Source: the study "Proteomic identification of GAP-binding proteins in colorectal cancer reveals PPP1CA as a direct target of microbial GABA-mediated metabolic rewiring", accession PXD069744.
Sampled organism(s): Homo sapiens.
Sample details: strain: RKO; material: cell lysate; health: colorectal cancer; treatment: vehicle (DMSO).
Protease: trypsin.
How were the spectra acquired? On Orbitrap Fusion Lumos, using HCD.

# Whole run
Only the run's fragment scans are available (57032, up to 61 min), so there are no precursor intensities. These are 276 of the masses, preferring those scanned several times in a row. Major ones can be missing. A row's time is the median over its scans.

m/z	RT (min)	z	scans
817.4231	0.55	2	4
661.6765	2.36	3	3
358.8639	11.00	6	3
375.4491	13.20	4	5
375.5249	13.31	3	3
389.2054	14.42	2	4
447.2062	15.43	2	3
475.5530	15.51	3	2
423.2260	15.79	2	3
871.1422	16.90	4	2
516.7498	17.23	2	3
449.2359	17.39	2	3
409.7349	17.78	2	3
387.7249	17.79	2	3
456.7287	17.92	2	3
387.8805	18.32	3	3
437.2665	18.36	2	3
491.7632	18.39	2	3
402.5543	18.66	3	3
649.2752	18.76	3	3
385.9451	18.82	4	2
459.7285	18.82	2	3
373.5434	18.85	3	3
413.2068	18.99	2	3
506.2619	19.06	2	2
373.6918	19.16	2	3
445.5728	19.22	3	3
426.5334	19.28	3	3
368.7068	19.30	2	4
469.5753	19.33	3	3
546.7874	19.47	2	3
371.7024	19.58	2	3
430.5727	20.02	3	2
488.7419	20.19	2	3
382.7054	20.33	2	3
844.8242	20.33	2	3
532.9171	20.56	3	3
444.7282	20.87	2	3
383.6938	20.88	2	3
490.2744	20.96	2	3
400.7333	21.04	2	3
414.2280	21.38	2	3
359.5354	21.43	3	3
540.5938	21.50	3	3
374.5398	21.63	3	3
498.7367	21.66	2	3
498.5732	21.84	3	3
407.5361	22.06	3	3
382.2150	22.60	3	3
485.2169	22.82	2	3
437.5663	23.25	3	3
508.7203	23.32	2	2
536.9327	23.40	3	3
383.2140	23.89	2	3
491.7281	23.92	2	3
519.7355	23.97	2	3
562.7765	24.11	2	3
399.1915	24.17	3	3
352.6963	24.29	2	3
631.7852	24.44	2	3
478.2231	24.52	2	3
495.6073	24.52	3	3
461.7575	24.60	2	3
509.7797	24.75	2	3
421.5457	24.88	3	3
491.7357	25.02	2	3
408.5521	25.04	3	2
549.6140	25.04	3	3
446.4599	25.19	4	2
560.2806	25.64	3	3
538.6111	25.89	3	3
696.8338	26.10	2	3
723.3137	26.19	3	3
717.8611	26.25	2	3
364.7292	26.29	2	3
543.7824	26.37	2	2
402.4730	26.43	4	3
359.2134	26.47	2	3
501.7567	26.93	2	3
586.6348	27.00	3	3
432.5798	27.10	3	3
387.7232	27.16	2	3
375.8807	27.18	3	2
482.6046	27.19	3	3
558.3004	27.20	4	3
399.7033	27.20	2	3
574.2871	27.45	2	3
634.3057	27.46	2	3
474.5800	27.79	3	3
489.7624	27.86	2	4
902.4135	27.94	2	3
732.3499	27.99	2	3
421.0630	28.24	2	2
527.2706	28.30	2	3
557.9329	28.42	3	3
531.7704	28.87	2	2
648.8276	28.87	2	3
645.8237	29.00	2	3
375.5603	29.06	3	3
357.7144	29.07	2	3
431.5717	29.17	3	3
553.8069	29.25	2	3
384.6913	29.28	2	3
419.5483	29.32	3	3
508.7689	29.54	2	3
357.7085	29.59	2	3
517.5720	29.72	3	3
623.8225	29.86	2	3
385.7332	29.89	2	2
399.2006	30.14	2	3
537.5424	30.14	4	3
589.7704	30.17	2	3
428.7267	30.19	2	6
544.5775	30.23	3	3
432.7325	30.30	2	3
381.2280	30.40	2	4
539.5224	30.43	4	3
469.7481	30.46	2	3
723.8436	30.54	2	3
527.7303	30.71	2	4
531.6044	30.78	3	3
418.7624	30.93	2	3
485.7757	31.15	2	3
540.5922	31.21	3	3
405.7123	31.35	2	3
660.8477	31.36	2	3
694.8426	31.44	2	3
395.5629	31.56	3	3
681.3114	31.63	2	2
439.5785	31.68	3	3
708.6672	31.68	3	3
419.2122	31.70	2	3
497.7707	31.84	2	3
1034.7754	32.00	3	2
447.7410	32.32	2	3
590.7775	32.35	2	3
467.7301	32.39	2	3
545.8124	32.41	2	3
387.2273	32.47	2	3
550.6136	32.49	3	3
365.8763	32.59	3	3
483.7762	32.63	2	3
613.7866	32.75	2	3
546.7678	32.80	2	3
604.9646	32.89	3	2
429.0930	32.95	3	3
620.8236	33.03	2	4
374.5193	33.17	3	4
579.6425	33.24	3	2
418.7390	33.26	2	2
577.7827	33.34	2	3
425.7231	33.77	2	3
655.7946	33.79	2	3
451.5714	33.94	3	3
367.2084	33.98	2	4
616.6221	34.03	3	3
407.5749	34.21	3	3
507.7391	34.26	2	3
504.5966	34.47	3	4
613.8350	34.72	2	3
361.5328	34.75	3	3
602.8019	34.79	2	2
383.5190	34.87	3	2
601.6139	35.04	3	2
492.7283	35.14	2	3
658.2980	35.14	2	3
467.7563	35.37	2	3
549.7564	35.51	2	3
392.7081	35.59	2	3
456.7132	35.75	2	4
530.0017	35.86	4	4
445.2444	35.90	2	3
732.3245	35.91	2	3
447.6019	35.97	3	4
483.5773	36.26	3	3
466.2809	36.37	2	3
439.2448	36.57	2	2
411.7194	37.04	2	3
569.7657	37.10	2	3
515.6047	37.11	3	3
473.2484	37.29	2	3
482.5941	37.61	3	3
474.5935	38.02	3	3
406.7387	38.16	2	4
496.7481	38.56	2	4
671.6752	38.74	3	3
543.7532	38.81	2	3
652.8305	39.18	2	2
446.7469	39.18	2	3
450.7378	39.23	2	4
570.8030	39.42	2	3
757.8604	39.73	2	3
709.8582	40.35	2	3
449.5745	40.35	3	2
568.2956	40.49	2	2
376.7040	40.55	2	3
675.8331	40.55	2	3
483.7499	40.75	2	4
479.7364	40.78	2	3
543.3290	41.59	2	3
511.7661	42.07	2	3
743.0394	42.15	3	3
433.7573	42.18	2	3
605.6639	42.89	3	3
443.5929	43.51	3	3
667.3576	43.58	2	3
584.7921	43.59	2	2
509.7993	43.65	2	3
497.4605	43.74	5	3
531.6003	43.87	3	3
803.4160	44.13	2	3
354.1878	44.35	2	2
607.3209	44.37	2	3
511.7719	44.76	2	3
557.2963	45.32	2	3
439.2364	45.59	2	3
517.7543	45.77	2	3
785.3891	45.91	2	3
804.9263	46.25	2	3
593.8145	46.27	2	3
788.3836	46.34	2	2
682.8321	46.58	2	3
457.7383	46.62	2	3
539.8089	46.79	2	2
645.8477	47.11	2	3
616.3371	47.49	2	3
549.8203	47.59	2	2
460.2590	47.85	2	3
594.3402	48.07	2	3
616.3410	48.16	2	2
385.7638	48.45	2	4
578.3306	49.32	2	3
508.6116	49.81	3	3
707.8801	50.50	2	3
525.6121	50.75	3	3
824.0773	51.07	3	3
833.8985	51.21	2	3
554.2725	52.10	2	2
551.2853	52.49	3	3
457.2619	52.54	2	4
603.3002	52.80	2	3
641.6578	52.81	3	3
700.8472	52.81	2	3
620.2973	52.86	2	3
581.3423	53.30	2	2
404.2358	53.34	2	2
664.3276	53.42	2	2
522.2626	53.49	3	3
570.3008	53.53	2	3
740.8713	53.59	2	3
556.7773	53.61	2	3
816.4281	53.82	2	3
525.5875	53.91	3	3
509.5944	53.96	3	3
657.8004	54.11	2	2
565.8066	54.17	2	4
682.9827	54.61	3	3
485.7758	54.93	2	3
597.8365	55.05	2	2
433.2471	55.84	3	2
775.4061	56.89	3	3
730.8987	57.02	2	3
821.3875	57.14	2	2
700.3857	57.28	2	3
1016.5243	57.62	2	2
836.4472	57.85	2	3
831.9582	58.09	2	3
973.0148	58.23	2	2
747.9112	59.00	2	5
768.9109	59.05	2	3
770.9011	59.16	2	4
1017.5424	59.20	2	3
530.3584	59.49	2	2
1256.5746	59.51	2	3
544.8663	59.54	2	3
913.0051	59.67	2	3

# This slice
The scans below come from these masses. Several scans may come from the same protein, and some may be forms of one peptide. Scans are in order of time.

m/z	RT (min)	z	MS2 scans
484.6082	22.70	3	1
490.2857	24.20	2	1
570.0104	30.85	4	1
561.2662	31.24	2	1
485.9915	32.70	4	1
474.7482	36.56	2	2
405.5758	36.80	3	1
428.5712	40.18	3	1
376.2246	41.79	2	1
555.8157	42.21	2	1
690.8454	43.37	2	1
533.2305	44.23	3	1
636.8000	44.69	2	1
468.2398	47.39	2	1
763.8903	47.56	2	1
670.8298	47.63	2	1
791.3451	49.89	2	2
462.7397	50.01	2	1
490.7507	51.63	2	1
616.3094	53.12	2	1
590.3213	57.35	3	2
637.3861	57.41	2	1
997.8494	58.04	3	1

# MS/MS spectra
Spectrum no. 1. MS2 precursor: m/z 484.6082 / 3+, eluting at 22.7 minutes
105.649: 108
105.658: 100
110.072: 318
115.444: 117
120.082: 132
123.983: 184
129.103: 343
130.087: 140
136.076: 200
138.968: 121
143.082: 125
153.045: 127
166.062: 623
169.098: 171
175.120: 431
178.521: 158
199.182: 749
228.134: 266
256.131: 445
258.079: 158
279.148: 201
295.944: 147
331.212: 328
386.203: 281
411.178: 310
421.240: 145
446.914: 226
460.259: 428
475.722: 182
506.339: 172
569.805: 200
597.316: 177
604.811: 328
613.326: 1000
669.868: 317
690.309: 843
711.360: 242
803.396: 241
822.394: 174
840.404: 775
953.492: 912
Ranking: {"IISK[Carbamidomethyl]IENHEGVR": 0.90}
Protein: Pyruvate kinase PKM (PKM, P14618)
Annotation: 613.326 y10^2; 953.492 y8; 840.404 y7; 199.182 a2; 175.120 y1; 460.259 y4; 604.811 y10-17^2; 331.212 y3; 110.072 imm. H; 669.868 y11^2; 711.360 y6; 446.914 y11^3; 569.805 y9^2; 597.316 y5; 822.394 y7-18

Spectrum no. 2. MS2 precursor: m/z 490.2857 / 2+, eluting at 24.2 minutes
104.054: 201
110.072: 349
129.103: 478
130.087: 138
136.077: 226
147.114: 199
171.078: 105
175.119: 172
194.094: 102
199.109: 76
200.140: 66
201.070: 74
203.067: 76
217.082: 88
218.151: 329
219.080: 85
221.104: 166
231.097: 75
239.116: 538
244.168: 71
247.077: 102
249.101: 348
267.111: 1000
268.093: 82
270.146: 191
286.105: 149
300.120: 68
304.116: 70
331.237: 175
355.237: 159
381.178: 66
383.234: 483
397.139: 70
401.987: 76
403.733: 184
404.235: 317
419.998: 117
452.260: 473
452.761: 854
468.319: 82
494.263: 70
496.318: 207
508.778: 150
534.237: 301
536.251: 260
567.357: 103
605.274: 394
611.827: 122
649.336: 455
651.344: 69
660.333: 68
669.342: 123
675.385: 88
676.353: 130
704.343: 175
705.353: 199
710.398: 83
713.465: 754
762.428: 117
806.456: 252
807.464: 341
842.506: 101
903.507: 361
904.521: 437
Ranking: {"HQ[Deamidated]PTAIIAK": 0.99}
Protein: Transketolase (TKT, P29401)
Annotation: 267.111 b2; 713.465 y7; 239.116 a2; 383.234 int. PTAI; 129.103 y1-18; 649.336 b6; 110.072 imm. H; 249.101 b2-18; 218.151 y2; 536.251 b5; 496.318 int. PTAII; 147.114 y1; 270.146 int. PTA; 331.237 y3; 130.087 y1-17; 762.428 b7; 567.357 int. PTAIIA; 842.506 y8; 200.140 y2-18

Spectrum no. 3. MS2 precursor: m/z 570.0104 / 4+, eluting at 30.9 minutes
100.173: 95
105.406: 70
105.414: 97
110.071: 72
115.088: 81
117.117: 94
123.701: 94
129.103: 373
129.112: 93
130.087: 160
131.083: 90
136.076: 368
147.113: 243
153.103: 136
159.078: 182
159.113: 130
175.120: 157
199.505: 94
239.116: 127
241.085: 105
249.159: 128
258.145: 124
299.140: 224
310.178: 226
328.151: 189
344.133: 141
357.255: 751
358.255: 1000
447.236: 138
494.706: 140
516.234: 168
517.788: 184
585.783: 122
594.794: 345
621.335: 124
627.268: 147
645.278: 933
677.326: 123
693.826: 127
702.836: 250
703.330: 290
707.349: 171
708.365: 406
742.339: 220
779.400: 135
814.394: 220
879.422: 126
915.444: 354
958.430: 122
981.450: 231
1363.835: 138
Ranking: {"KEEEEPMDTSSVTHTEHYK": 0.99}
Protein: Heterogeneous nuclear ribonucleoprotein R (HNRNPR, O43390)
Annotation: 645.278 b5; 129.103 y1-18; 136.076 imm. Y; 915.444 y7; 594.794 y10^2; 702.836 y12^2; 147.113 y1; 310.178 y2; 742.339 b6; 814.394 y6; 516.234 b4; 130.087 y1-17; 627.268 b5-18; 344.133 int. PMD; 494.706 b8^2; 447.236 y3; 239.116 int. TH; 693.826 y12-18^2; 258.145 b2; 677.326 y5; 585.783 y10-18^2; 110.071 imm. H

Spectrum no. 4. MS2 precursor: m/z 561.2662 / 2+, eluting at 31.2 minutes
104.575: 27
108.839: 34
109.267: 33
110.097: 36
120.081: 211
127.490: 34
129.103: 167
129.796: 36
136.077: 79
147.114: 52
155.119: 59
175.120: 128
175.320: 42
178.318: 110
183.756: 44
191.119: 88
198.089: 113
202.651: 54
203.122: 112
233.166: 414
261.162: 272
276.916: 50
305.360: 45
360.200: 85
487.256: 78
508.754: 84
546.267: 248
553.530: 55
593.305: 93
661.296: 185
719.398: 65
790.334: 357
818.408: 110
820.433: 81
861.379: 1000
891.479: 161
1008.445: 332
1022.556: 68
Ranking: {"IFAQ[Deamidated]DGEGQR": 0.90}
Protein: Filamin-B (FLNB, O75369)
Annotation: 861.379 y8; 233.166 a2; 790.334 y7; 1008.445 y9; 261.162 b2; 546.267 y5; 120.081 imm. F; 661.296 y6; 175.120 y1; 360.200 y3

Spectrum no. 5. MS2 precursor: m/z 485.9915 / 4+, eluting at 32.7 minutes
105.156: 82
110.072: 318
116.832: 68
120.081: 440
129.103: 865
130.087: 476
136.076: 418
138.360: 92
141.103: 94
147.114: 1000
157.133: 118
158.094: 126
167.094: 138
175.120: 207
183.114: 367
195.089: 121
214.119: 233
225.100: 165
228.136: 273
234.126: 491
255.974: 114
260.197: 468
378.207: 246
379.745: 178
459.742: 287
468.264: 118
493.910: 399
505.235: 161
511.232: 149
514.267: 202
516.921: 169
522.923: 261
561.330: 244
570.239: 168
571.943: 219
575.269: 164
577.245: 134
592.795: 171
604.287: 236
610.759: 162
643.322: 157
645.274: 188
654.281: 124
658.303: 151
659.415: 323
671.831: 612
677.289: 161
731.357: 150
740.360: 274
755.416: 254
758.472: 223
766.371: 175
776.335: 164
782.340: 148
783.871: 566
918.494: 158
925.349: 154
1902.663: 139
Ranking: {"LNFSHGTHEYH[Carbamidomethyl]AETIK": 0.75, "something else": 0.25}
Protein: Pyruvate kinase PKM (PKM, P14618), if the peptide is right
Annotation: 147.114 y1; 129.103 y1-18; 671.831 y11^2; 783.871 y13^2; 130.087 y1-17; 260.197 y2; 120.081 imm. F; 136.076 imm. Y; 493.910 y12^3; 110.072 imm. H; 459.742 y7^2; 740.360 y12^2; 228.136 b2; 522.923 y13^3; 755.416 y6; 378.207 y6^2; 561.330 y5; 571.943 y14^3; 592.795 y9^2; 225.100 int. SH; 643.322 y10^2; 731.357 y12-18^2; 782.340 b13-17^2; 167.094 int. HG-28; 195.089 int. HG

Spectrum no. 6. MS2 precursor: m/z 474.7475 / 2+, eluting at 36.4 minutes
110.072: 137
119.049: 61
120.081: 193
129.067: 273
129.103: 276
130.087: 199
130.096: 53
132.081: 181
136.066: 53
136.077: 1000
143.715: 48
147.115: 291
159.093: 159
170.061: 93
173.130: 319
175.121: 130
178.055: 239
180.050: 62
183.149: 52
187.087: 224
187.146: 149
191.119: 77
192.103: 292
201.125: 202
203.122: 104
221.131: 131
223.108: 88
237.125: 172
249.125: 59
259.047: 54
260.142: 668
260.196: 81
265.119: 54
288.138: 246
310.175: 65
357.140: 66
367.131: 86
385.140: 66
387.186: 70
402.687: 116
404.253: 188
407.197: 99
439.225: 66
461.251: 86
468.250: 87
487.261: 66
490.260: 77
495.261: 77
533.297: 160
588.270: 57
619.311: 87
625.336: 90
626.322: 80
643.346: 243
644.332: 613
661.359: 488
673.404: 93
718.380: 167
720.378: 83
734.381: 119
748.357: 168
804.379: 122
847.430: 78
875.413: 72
Ranking: {"TWQEGSLK": 0.99}
Protein: Glutathione S-transferase P (GSTP1, P09211)
Annotation: 260.142 a2; 644.332 y6-17; 661.359 y6; 147.115 y1; 129.103 y1-18; 288.138 b2; 643.346 y6-18; 130.087 y1-17; 404.253 y4; 533.297 y5; 159.093 imm. W; 260.196 y2; 847.430 y7

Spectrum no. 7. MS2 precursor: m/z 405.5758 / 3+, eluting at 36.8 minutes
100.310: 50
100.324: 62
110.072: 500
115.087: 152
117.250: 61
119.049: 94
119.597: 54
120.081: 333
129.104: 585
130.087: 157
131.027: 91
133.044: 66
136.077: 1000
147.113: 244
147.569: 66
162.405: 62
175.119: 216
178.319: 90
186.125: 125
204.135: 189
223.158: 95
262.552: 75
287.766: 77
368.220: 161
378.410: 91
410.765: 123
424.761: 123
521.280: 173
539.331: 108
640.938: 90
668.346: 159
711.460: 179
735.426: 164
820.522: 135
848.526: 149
Ranking: {"HLGRTLGLYGK": 0.98}
Protein: Glutathione S-transferase P (GSTP1, P09211)
Annotation: 136.077 imm. Y; 129.104 y1-18; 110.072 imm. H; 147.113 y1; 204.135 y2; 735.426 b7; 368.220 b7^2; 130.087 y1-17; 848.526 b8; 820.522 a8; 186.125 y2-18; 424.761 b8^2; 539.331 y10^2; 223.158 a2

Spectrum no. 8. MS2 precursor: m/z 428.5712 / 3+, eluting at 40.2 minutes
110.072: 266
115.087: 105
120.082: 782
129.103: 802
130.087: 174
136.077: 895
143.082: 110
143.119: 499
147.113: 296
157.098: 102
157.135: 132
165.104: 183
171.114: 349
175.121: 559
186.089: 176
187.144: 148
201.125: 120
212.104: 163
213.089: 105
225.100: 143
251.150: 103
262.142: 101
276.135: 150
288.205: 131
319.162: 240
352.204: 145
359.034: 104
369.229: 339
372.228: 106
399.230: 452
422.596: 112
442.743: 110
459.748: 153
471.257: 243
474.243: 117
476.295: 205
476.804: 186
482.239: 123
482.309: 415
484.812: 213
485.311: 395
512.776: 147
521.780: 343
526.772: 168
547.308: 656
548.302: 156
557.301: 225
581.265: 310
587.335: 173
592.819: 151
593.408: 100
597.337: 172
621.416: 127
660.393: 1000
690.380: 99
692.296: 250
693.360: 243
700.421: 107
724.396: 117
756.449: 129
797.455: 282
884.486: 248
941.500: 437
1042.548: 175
Ranking: {"VAATGSHLC[Carbamidomethyl]VLR": 0.99}
Protein: Ribonucleases P/MRP protein subunit POP1 (POP1, Q99575)
Annotation: 660.393 y5; 547.308 y4; 175.121 y1; 143.119 a2; 399.230 y6^2; 941.500 y8; 171.114 b2; 521.780 y9^2; 797.455 y6; 110.072 imm. H; 884.486 y7; 471.257 y8^2; 557.301 y10^2; 1042.548 y9; 592.819 y11^2; 512.776 y9-18^2; 288.205 y2; 442.743 y7^2

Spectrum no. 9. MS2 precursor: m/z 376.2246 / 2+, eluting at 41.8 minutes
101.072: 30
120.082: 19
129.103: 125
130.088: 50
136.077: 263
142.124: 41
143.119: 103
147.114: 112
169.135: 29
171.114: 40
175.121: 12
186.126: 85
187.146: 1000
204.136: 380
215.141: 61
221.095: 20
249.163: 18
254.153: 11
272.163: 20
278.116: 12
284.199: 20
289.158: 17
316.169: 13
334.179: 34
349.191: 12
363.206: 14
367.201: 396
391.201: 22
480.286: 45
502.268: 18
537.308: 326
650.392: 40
Against scan 7, this peptide measures about 463.27 Da lighter. Shared peaks include that scan's y1 and y2. Moved by the same mass: that scan's b7 to 272.163 (b3 here).
Ranking: {"TLGLYGK": 0.98}
Protein: Glutathione S-transferase P (GSTP1, P09211) (or a close relative)
Annotation: 187.146 a2; 367.201 y3; 204.136 y2; 537.308 y5; 136.077 imm. Y; 129.103 y1-18; 147.114 y1; 143.119 int. LG-28; 186.126 y2-18; 215.141 b2; 130.088 y1-17; 480.286 y4; 650.392 y6; 171.114 int. LG; 334.179 int. GLY; 391.201 int. GLYG; 272.163 b3; 284.199 int. LGL; 221.095 int. YG; 349.191 y3-18; 254.153 b3-18

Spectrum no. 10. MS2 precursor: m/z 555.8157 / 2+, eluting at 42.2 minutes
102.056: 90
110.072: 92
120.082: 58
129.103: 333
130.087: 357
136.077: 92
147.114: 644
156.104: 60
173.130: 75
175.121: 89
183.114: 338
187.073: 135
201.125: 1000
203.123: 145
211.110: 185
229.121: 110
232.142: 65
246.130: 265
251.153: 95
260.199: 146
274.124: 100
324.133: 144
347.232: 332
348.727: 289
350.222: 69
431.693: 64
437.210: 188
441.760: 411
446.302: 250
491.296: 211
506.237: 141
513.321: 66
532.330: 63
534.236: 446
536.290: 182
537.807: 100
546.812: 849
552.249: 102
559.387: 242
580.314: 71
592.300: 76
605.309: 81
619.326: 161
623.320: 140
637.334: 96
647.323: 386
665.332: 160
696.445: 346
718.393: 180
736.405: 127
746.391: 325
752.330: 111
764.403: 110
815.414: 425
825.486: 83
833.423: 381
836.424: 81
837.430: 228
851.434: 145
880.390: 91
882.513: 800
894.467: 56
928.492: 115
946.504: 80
Ranking: {"EVGEHLVSIK": 0.99}
Protein: Filamin-B (FLNB, O75369)
Annotation: 201.125 a2; 546.812 prec-18^2; 882.513 y8; 147.114 y1; 534.236 b5-18; 441.760 y8^2; 647.323 b6-18; 833.423 b8-18; 130.087 y1-17; 696.445 y6; 129.103 y1-18; 347.232 y3; 746.391 b7-18; 348.727 y6^2; 446.302 y4; 559.387 y5; 491.296 y9^2; 211.110 b2-18; 665.332 b6; 260.199 y2; 851.434 b8; 324.133 int. GEH; 187.073 int. GE; 736.405 a7; 764.403 b7; 229.121 b2; 552.249 b5; 637.334 a6; 251.153 int. HL; 110.072 imm. H; 102.056 a1; 825.486 y7; 946.504 b9-18; 350.222 int. HLV

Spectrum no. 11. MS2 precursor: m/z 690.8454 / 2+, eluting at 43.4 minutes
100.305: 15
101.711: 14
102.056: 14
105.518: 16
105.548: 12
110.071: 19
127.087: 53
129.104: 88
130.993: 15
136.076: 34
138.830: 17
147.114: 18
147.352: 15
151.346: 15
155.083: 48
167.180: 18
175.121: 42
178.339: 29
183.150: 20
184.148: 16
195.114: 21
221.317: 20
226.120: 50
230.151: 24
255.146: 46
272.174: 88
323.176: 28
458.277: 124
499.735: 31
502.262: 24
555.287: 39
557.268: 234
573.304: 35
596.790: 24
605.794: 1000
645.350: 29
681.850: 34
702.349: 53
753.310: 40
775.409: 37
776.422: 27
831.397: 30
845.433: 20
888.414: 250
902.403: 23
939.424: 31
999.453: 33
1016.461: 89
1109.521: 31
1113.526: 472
Ranking: {"LGPPQGEEDSVPR": 0.99}
Protein: DNA-dependent protein kinase catalytic subunit (PRKDC, P78527)
Annotation: 605.794 y11^2; 1113.526 y10; 888.414 y8; 557.268 y10^2; 458.277 y4; 272.174 y2; 702.349 y6; 127.087 int. GP-28; 226.120 int. PQ; 155.083 int. GP; 255.146 y2-17; 175.121 y1; 573.304 y5; 999.453 y9-17; 499.735 y9-18^2; 1109.521 b11; 831.397 y7; 323.176 int. PPQ; 596.790 y11-18^2; 195.114 int. PP; 102.056 imm. E

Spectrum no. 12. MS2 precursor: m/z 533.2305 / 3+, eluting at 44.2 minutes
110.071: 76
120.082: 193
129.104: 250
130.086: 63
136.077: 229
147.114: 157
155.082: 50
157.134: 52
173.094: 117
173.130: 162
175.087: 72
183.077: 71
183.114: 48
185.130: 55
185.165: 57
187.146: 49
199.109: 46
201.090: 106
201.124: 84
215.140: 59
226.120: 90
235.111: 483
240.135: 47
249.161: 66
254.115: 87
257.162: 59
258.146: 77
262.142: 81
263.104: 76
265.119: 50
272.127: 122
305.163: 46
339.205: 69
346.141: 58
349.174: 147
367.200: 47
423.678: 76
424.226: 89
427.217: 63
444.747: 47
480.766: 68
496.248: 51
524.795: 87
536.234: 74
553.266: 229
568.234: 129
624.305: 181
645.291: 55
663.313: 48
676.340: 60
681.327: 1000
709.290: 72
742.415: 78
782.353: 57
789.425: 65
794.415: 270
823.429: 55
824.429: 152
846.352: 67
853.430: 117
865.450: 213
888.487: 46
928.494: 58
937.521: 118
Ranking: {"DFTVSAMHGDM[Oxidation]DQK": 0.90}
Protein: Eukaryotic initiation factor 4A-I (EIF4A1, P60842)
Annotation: 235.111 a2; 129.104 y1-18; 120.082 imm. F; 147.114 y1; 568.234 y10^2; 258.146 y2-17; 110.071 imm. H; 423.678 y7^2; 263.104 b2; 536.234 y10-64^2; 709.290 y6; 846.352 y7; 130.086 y1-17; 257.162 y2-18; 346.141 b3-18; 782.353 y7-64; 645.291 y6-64
Likely also present: EAALGAGFSDK [z=2] - 201.090 b2; 262.142 y2; 272.127 b3; 349.174 y3; 496.248 y4; 553.266 y5; 624.305 y6; 681.327 y7; 794.415 y8; 865.450 y9

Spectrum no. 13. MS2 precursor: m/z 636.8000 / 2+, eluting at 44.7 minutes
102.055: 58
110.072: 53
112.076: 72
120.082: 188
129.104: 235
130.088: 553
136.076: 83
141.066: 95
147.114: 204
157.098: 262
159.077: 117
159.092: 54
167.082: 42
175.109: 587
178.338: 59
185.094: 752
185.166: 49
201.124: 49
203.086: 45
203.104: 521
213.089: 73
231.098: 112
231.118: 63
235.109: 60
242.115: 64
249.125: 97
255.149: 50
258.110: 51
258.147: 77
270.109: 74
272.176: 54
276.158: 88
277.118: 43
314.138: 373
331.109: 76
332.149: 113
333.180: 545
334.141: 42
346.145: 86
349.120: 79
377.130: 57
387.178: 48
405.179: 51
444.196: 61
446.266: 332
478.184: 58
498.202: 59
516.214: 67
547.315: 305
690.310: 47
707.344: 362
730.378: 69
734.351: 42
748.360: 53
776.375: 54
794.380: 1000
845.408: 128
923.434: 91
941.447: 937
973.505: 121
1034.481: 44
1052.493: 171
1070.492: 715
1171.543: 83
Ranking: {"TTQ[Deamidated]FSC[Carbamidomethyl]TLGEK": 0.99}
Protein: Fatty acid-binding protein 5 (FABP5, Q01469)
Annotation: 794.380 y7; 941.447 y8; 185.094 b2-18; 1070.492 y9; 175.109 a2; 130.088 y1-17; 333.180 y3; 203.104 b2; 314.138 b3-18; 707.344 y6; 446.266 y4; 547.315 y5; 129.104 y1-18; 147.114 y1; 120.082 imm. F; 332.149 b3; 231.098 int. TQ[Deamidated]; 923.434 y8-18; 276.158 y2; 1171.543 y10; 349.120 int. SC[Carbamidomethyl]T; 258.147 y2-18; 331.109 int. SC[Carbamidomethyl]T-18; 213.089 int. TQ[Deamidated]-18; 235.109 int. FS; 102.055 imm. E; 776.375 y7-18

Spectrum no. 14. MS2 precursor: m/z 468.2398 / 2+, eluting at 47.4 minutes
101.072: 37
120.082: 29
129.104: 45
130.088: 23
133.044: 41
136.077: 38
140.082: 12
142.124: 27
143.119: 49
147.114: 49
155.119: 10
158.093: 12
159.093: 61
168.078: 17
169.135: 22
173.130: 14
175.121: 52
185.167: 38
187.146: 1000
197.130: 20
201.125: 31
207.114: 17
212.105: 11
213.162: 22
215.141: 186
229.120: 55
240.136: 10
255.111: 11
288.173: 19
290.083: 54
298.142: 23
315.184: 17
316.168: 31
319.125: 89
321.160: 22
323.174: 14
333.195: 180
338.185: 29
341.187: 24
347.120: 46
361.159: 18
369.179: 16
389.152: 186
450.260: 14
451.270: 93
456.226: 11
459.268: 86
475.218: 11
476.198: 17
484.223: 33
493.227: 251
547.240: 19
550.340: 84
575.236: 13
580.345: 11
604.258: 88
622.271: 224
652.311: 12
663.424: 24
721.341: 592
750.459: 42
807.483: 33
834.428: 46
Ranking: {"TLVEC[Carbamidomethyl]WK": 0.99}
Protein: DNA-dependent protein kinase catalytic subunit (PRKDC, P78527)
Annotation: 187.146 a2; 721.341 y5; 493.227 y3; 622.271 y4; 215.141 b2; 389.152 int. VEC[Carbamidomethyl]; 333.195 y2; 319.125 int. C[Carbamidomethyl]W-28; 604.258 y4-18; 159.093 imm. W; 229.120 int. VE; 290.083 int. EC[Carbamidomethyl]; 147.114 y1; 834.428 y6; 347.120 int. C[Carbamidomethyl]W; 129.104 y1-18; 133.044 imm. C(cam); 185.167 int. LV-28; 201.125 int. VE-28; 316.168 y2-17; 130.088 y1-17; 213.162 int. LV; 197.130 b2-18; 476.198 y3-17; 315.184 y2-18; 575.236 int. VEC[Carbamidomethyl]W; 475.218 y3-18

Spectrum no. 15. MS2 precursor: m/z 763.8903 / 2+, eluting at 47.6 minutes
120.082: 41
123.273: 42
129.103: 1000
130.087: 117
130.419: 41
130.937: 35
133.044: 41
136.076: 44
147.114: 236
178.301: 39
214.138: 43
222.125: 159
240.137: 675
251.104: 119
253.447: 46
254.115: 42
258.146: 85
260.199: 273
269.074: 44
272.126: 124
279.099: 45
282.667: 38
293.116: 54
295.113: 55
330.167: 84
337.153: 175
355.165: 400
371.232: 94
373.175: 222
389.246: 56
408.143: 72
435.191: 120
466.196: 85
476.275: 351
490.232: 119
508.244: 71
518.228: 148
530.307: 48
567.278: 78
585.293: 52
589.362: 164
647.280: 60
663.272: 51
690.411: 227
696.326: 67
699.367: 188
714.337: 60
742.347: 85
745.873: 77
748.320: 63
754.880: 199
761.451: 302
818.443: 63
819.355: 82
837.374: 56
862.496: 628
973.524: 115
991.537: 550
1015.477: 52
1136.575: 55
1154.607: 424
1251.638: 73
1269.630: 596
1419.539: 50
Ranking: {"Q[Deamidated]KDYETATLSEIK": 0.99}
Protein: Alpha-actinin-1 (ACTN1, P12814)
Annotation: 129.103 y1-18; 240.137 b2-18; 862.496 y8; 1269.630 y11; 991.537 y9; 1154.607 y10; 355.165 b3-18; 476.275 y4; 761.451 y7; 260.199 y2; 147.114 y1; 690.411 y6; 373.175 b3; 754.880 prec-18^2; 699.367 y12^2; 589.362 y5; 518.228 b4-18; 251.104 int. DY-28; 130.087 y1-17; 973.524 y9-18; 371.232 y3-18; 258.146 b2; 330.167 int. LSE; 819.355 b7-18; 1251.638 y11-18; 408.143 int. DYE; 748.320 b6-18; 647.280 b5-18; 389.246 y3; 837.374 b7; 293.116 int. YE; 279.099 int. DY; 136.076 imm. Y

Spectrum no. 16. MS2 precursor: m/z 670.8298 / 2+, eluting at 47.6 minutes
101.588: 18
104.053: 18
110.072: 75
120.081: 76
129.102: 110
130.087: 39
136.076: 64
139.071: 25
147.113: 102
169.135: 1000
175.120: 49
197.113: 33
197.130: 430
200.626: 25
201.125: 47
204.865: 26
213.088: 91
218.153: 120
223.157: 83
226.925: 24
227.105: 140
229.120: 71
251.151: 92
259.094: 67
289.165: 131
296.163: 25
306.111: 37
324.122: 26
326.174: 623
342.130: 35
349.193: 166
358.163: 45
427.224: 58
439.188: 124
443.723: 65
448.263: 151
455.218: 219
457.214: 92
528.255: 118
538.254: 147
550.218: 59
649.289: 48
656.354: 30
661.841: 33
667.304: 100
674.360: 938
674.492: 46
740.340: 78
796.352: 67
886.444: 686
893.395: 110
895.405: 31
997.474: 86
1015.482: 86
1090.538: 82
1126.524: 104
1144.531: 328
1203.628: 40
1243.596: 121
Ranking: {"PVEEPDPEVMAK": 0.99}
Protein: Heterogeneous nuclear ribonucleoprotein R (HNRNPR, O43390)
Annotation: 169.135 a2; 674.360 y6; 886.444 y8; 326.174 b3; 197.130 b2; 1144.531 y10; 455.218 b4; 349.193 y3; 448.263 y4; 538.254 int. PDPEV; 227.105 int. EP; 439.188 int. EPDP; 1243.596 y11; 218.153 y2; 528.255 int. PEVMA; 893.395 b8; 129.102 y1-18; 1126.524 y10-18; 147.113 y1; 667.304 b6; 457.214 int. PEVM; 213.088 int. PD; 997.474 y9-18; 1015.482 y9; 229.120 int. VE; 259.094 int. EE; 443.723 y8^2; 427.224 a4; 649.289 b6-18; 201.125 y2-17; 358.163 int. VEE; 130.087 y1-17; 342.130 int. EPD; 656.354 y6-18; 324.122 int. EPD-18; 104.053 imm. M

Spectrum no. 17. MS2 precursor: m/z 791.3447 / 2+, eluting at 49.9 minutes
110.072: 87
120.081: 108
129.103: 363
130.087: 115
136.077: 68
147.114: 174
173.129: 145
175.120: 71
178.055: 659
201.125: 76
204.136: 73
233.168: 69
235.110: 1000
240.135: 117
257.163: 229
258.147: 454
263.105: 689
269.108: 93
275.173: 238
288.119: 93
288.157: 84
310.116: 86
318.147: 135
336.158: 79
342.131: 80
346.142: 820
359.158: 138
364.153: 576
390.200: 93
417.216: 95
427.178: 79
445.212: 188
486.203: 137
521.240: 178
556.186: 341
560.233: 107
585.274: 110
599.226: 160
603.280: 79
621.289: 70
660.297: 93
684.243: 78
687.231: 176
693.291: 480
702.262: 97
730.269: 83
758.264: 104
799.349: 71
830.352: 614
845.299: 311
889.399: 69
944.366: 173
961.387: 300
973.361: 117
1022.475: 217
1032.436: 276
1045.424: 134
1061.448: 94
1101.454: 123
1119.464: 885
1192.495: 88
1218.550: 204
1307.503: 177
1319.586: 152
Compared with scan 12, this peptide measures about 15.99 Da lighter. The peaks in common include scan 12's b2 and y1. Shifted by that mass, divided by the ion's charge: that scan's y6 to 693.291, y7 to 830.352, y10^2 to 560.233.
Ranking: {"DFTVSAMHGDMDQK": 0.99}
Protein: Eukaryotic initiation factor 4A-I (EIF4A1, P60842)
Annotation: 235.110 a2; 1119.464 y10; 346.142 b3-18; 263.105 b2; 830.352 y7; 364.153 b3; 693.291 y6; 258.147 y2-17; 129.103 y1-18; 961.387 y8; 1032.436 y9; 275.173 y2; 257.163 y2-18; 1218.550 y11; 445.212 b4-18; 521.240 y4; 1307.503 b12; 147.114 y1; 944.366 y8-17; 1319.586 y12; 173.129 int. TV-28; 1101.454 y10-18; 130.087 y1-17; 120.081 imm. F; 560.233 y10^2; 1061.448 b10; 660.297 y12^2; 269.108 int. MH; 390.200 y3; 1192.495 b11; 110.072 imm. H; 310.116 int. HGD; 288.157 int. TVS; 336.158 a3; 603.280 b6-18; 427.178 int. SAMH; 201.125 int. TV; 621.289 b6; 889.399 b8

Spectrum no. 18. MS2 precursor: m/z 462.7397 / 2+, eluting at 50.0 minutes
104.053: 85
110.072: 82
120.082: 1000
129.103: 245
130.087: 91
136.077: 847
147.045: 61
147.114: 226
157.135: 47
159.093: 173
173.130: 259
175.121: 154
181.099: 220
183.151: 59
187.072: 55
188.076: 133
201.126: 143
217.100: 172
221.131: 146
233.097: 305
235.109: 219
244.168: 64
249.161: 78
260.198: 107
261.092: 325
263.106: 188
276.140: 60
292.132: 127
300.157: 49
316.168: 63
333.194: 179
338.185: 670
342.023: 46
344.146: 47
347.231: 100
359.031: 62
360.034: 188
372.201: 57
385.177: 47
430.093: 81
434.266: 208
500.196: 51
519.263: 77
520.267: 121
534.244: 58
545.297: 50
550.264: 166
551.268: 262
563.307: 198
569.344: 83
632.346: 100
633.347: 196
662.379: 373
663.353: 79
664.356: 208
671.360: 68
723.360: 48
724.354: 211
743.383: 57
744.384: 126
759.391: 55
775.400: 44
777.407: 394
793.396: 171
Ranking: {"FDVQ[Deamidated]SSLK": 0.99}
Protein: Tripeptidyl-peptidase 2 (TPP2, P29144)
Annotation: 120.082 imm. F; 777.407 y7; 662.379 y6; 129.103 y1-18; 147.114 y1; 235.109 a2; 434.266 y4; 563.307 y5; 263.106 b2; 260.198 y2; 347.231 y3; 130.087 y1-17; 759.391 y7-18; 545.297 y5-18; 344.146 int. DVQ[Deamidated]

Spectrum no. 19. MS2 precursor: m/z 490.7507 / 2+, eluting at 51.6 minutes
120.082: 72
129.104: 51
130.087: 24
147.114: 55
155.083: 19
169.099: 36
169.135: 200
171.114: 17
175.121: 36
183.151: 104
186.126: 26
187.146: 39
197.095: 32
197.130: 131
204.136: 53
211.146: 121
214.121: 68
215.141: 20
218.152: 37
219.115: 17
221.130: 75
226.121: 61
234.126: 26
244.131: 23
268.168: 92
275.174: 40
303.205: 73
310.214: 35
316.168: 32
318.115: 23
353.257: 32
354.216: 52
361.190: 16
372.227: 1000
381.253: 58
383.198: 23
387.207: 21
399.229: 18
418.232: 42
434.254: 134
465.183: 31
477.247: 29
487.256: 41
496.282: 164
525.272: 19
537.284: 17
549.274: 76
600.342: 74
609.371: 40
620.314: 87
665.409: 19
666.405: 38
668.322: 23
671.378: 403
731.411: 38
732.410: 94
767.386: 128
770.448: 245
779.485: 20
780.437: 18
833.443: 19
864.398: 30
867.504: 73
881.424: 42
Ranking: {"VNFAMN[Deamidated]VGK": 0.99}
Protein: Pyruvate kinase PKM (PKM, P14618)
Annotation: 767.386 y7; 620.314 y6; 549.274 y5; 303.205 y3; 120.082 imm. F; 214.121 b2; 147.114 y1; 204.136 y2; 129.104 y1-18; 881.424 y8; 418.232 y4; 197.095 b2-17; 864.398 y8-17; 186.126 a2; 130.087 y1-17; 361.190 b3

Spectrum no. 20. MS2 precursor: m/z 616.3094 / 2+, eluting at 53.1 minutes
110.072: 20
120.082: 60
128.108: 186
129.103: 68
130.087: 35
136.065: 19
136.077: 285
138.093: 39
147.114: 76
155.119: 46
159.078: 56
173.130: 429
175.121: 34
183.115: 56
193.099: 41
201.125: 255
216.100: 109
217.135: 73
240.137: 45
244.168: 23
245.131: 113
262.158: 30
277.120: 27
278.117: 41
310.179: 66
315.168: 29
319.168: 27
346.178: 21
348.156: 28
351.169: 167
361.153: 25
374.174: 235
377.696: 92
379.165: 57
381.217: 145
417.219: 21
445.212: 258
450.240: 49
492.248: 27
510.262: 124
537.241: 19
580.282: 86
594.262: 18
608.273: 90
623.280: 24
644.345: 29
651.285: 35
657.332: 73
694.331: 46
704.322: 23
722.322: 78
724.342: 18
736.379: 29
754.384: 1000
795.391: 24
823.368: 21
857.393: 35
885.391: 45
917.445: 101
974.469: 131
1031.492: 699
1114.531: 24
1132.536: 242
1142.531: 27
Ranking: {"VTGGYPFEAYK": 0.99}
Protein: Ubiquitin-like modifier-activating enzyme 6 (UBA6, A0AVT1)
Annotation: 754.384 y6; 1031.492 y9; 173.130 a2; 136.077 imm. Y; 445.212 int. PFEA; 201.125 b2; 1132.536 y10; 374.174 int. PFE; 381.217 y3; 974.469 y8; 510.262 y4; 245.131 int. PF; 216.100 int. TGG; 917.445 y7; 377.696 y6^2; 608.273 int. PFEAY; 147.114 y1; 657.332 y5; 217.135 int. PF-28; 129.103 y1-18; 310.179 y2; 120.082 imm. F; 379.165 int. TGGY; 159.078 int. TG; 183.115 b2-18; 240.137 b3-18; 278.117 int. GGY; 130.087 y1-17; 736.379 y6-18; 315.168 b4; 348.156 int. FEA; 492.248 y4-18; 277.120 int. FE; 1114.531 y10-18; 537.241 int. YPFE

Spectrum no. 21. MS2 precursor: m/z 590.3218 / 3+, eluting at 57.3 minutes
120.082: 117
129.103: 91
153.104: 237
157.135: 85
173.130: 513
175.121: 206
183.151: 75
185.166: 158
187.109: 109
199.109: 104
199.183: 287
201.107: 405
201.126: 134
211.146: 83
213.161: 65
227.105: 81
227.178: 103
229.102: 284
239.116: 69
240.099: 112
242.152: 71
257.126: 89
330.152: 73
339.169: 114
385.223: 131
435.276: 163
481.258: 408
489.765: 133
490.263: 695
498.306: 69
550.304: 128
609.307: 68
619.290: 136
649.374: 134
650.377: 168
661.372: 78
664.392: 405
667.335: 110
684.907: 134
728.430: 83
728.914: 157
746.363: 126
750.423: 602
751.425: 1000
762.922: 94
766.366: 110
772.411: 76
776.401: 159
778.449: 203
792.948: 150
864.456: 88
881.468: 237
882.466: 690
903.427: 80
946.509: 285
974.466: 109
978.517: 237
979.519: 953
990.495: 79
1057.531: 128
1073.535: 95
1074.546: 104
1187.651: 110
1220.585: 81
Ranking: {"VLEQLIVAHFPMQ[Deamidated]SR": 0.75, "something else": 0.25}
Protein: DNA-dependent protein kinase catalytic subunit (PRKDC, P78527), if the peptide is right
Annotation: 175.121 y1; 185.166 a2; 619.290 y5; 120.082 imm. F; 766.366 y6; 974.466 y8; 1074.546 y9 isotope; 1073.535 y9; 903.427 y7; 213.161 b2

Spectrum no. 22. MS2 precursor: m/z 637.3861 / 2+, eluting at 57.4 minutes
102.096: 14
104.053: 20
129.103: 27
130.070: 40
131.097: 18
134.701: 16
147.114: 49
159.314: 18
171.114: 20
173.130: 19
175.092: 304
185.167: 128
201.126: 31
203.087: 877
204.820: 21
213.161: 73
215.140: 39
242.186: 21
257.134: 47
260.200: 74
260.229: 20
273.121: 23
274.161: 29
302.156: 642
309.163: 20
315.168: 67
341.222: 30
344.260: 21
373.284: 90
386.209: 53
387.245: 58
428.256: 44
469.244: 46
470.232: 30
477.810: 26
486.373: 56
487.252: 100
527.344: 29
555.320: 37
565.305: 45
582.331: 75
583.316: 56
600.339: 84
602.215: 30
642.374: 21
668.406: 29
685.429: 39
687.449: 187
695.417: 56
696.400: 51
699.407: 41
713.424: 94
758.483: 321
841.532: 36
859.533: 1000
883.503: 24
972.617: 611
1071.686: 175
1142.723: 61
Ranking: {"MAVLAPLIALVY": 0.75, "something else": 0.25}
Protein: Thioredoxin-related transmembrane protein 2 (TMX2, Q9Y320), if the peptide is right
Annotation: 859.533 y8; 203.087 b2; 302.156 b3; 972.617 y9; 175.092 a2; 1071.686 y10; 185.167 int. VL-28; 213.161 int. VL; 1142.723 y11; 274.161 a3; 171.114 int. AV; 104.053 imm. M

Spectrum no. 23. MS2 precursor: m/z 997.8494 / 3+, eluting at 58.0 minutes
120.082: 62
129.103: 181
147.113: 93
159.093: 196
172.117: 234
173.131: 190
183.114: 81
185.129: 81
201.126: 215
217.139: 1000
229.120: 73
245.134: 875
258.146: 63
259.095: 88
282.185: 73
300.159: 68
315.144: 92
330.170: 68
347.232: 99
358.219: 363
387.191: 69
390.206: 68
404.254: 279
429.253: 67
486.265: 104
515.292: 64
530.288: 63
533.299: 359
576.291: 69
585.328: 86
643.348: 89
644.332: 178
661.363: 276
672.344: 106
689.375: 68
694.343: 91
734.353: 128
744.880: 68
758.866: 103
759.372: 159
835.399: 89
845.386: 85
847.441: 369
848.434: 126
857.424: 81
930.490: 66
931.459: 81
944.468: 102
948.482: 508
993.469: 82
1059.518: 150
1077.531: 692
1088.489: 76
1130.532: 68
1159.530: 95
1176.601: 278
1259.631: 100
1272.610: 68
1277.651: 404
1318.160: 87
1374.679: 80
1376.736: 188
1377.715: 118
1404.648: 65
Against scan 6, this peptide measures about 2043.05 Da heavier. Shared peaks include scan 6's y1, y4, y5, y6 and y7.
Ranking: {"MLLADQGQSWKEEVVTVETWQEGSLK": 0.90}
Protein: Glutathione S-transferase P (GSTP1, P09211)
Annotation: 217.139 a2; 245.134 b2; 1077.531 y9; 948.482 y8; 1277.651 y11; 847.441 y7; 358.219 b3; 533.299 y5; 404.254 y4; 1176.601 y10; 661.363 y6; 201.126 int. VT; 159.093 imm. W; 173.131 int. VT-28; 129.103 y1-18; 644.332 y6-17; 759.372 b13^2 isotope; 1059.518 y9-18; 672.344 b6; 758.866 b13^2; 944.468 b9; 1259.631 y11-18; 347.232 y3; 147.113 y1; 694.343 b12^2; 643.348 y6-18; 259.095 int. EE; 857.424 b8; 931.459 y8-17; 183.114 int. VT-18; 185.129 int. LA; 229.120 int. EV; 387.191 int. KEE; 1130.532 b10; 300.159 int. LAD; 330.170 int. TVE; 429.253 b4; 515.292 y5-18; 258.146 y5-18^2

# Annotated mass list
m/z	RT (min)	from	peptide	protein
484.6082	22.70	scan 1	IISK[Carbamidomethyl]IENHEGVR	PKM
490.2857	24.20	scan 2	HQ[Deamidated]PTAIIAK	TKT
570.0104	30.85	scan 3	KEEEEPMDTSSVTHTEHYK	HNRNPR
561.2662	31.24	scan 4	IFAQ[Deamidated]DGEGQR	FLNB
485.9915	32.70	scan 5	LNFSHGTHEYH[Carbamidomethyl]AETIK (uncertain)	PKM, if the peptide is right
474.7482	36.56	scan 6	TWQEGSLK	GSTP1
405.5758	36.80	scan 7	HLGRTLGLYGK	GSTP1
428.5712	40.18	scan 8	VAATGSHLC[Carbamidomethyl]VLR	POP1
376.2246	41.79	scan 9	TLGLYGK	GSTP1 (or a close relative)
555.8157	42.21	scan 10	EVGEHLVSIK	FLNB
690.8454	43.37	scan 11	LGPPQGEEDSVPR	PRKDC
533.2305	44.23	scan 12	DFTVSAMHGDM[Oxidation]DQK	EIF4A1
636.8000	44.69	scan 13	TTQ[Deamidated]FSC[Carbamidomethyl]TLGEK	FABP5
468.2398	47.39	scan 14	TLVEC[Carbamidomethyl]WK	PRKDC
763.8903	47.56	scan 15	Q[Deamidated]KDYETATLSEIK	ACTN1
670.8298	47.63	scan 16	PVEEPDPEVMAK	HNRNPR
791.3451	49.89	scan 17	DFTVSAMHGDMDQK	EIF4A1
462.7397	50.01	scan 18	FDVQ[Deamidated]SSLK	TPP2
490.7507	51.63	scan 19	VNFAMN[Deamidated]VGK	PKM
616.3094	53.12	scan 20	VTGGYPFEAYK	UBA6
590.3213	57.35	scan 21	VLEQLIVAHFPMQ[Deamidated]SR (uncertain)	PRKDC, if the peptide is right
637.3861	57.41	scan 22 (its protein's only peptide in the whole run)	MAVLAPLIALVY (uncertain)	TMX2, if the peptide is right (rests on one peptide)
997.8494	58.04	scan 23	MLLADQGQSWKEEVVTVETWQEGSLK	GSTP1

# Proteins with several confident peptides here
- Scans 1 and 19: 2 peptides of Pyruvate kinase PKM (PKM, P14618). These scans cover residues 267-278 and 490-498 of its 531 residues. Scan 5 may belong here too.
- Scans 3 and 16: 2 peptides of Heterogeneous nuclear ribonucleoprotein R (HNRNPR, O43390). These scans cover residues 13-31 and 328-339 of its 633 residues.
- Scans 4 and 10: 2 peptides of Filamin-B (FLNB, O75369). These scans cover residues 682-691 and 1970-1979 of its 2602 residues.
- Scans 6, 7, 9 and 23: 4 peptides of Glutathione S-transferase P (GSTP1, P09211). These scans cover residues 20-45 and 72-82 of its 210 residues. 1 of the peptides could also come from a close relative.
- Scans 11 and 14: 2 peptides of DNA-dependent protein kinase catalytic subunit (PRKDC, P78527). These scans cover residues 2108-2120 and 2240-2246 of its 4128 residues. Scan 21 may belong here too.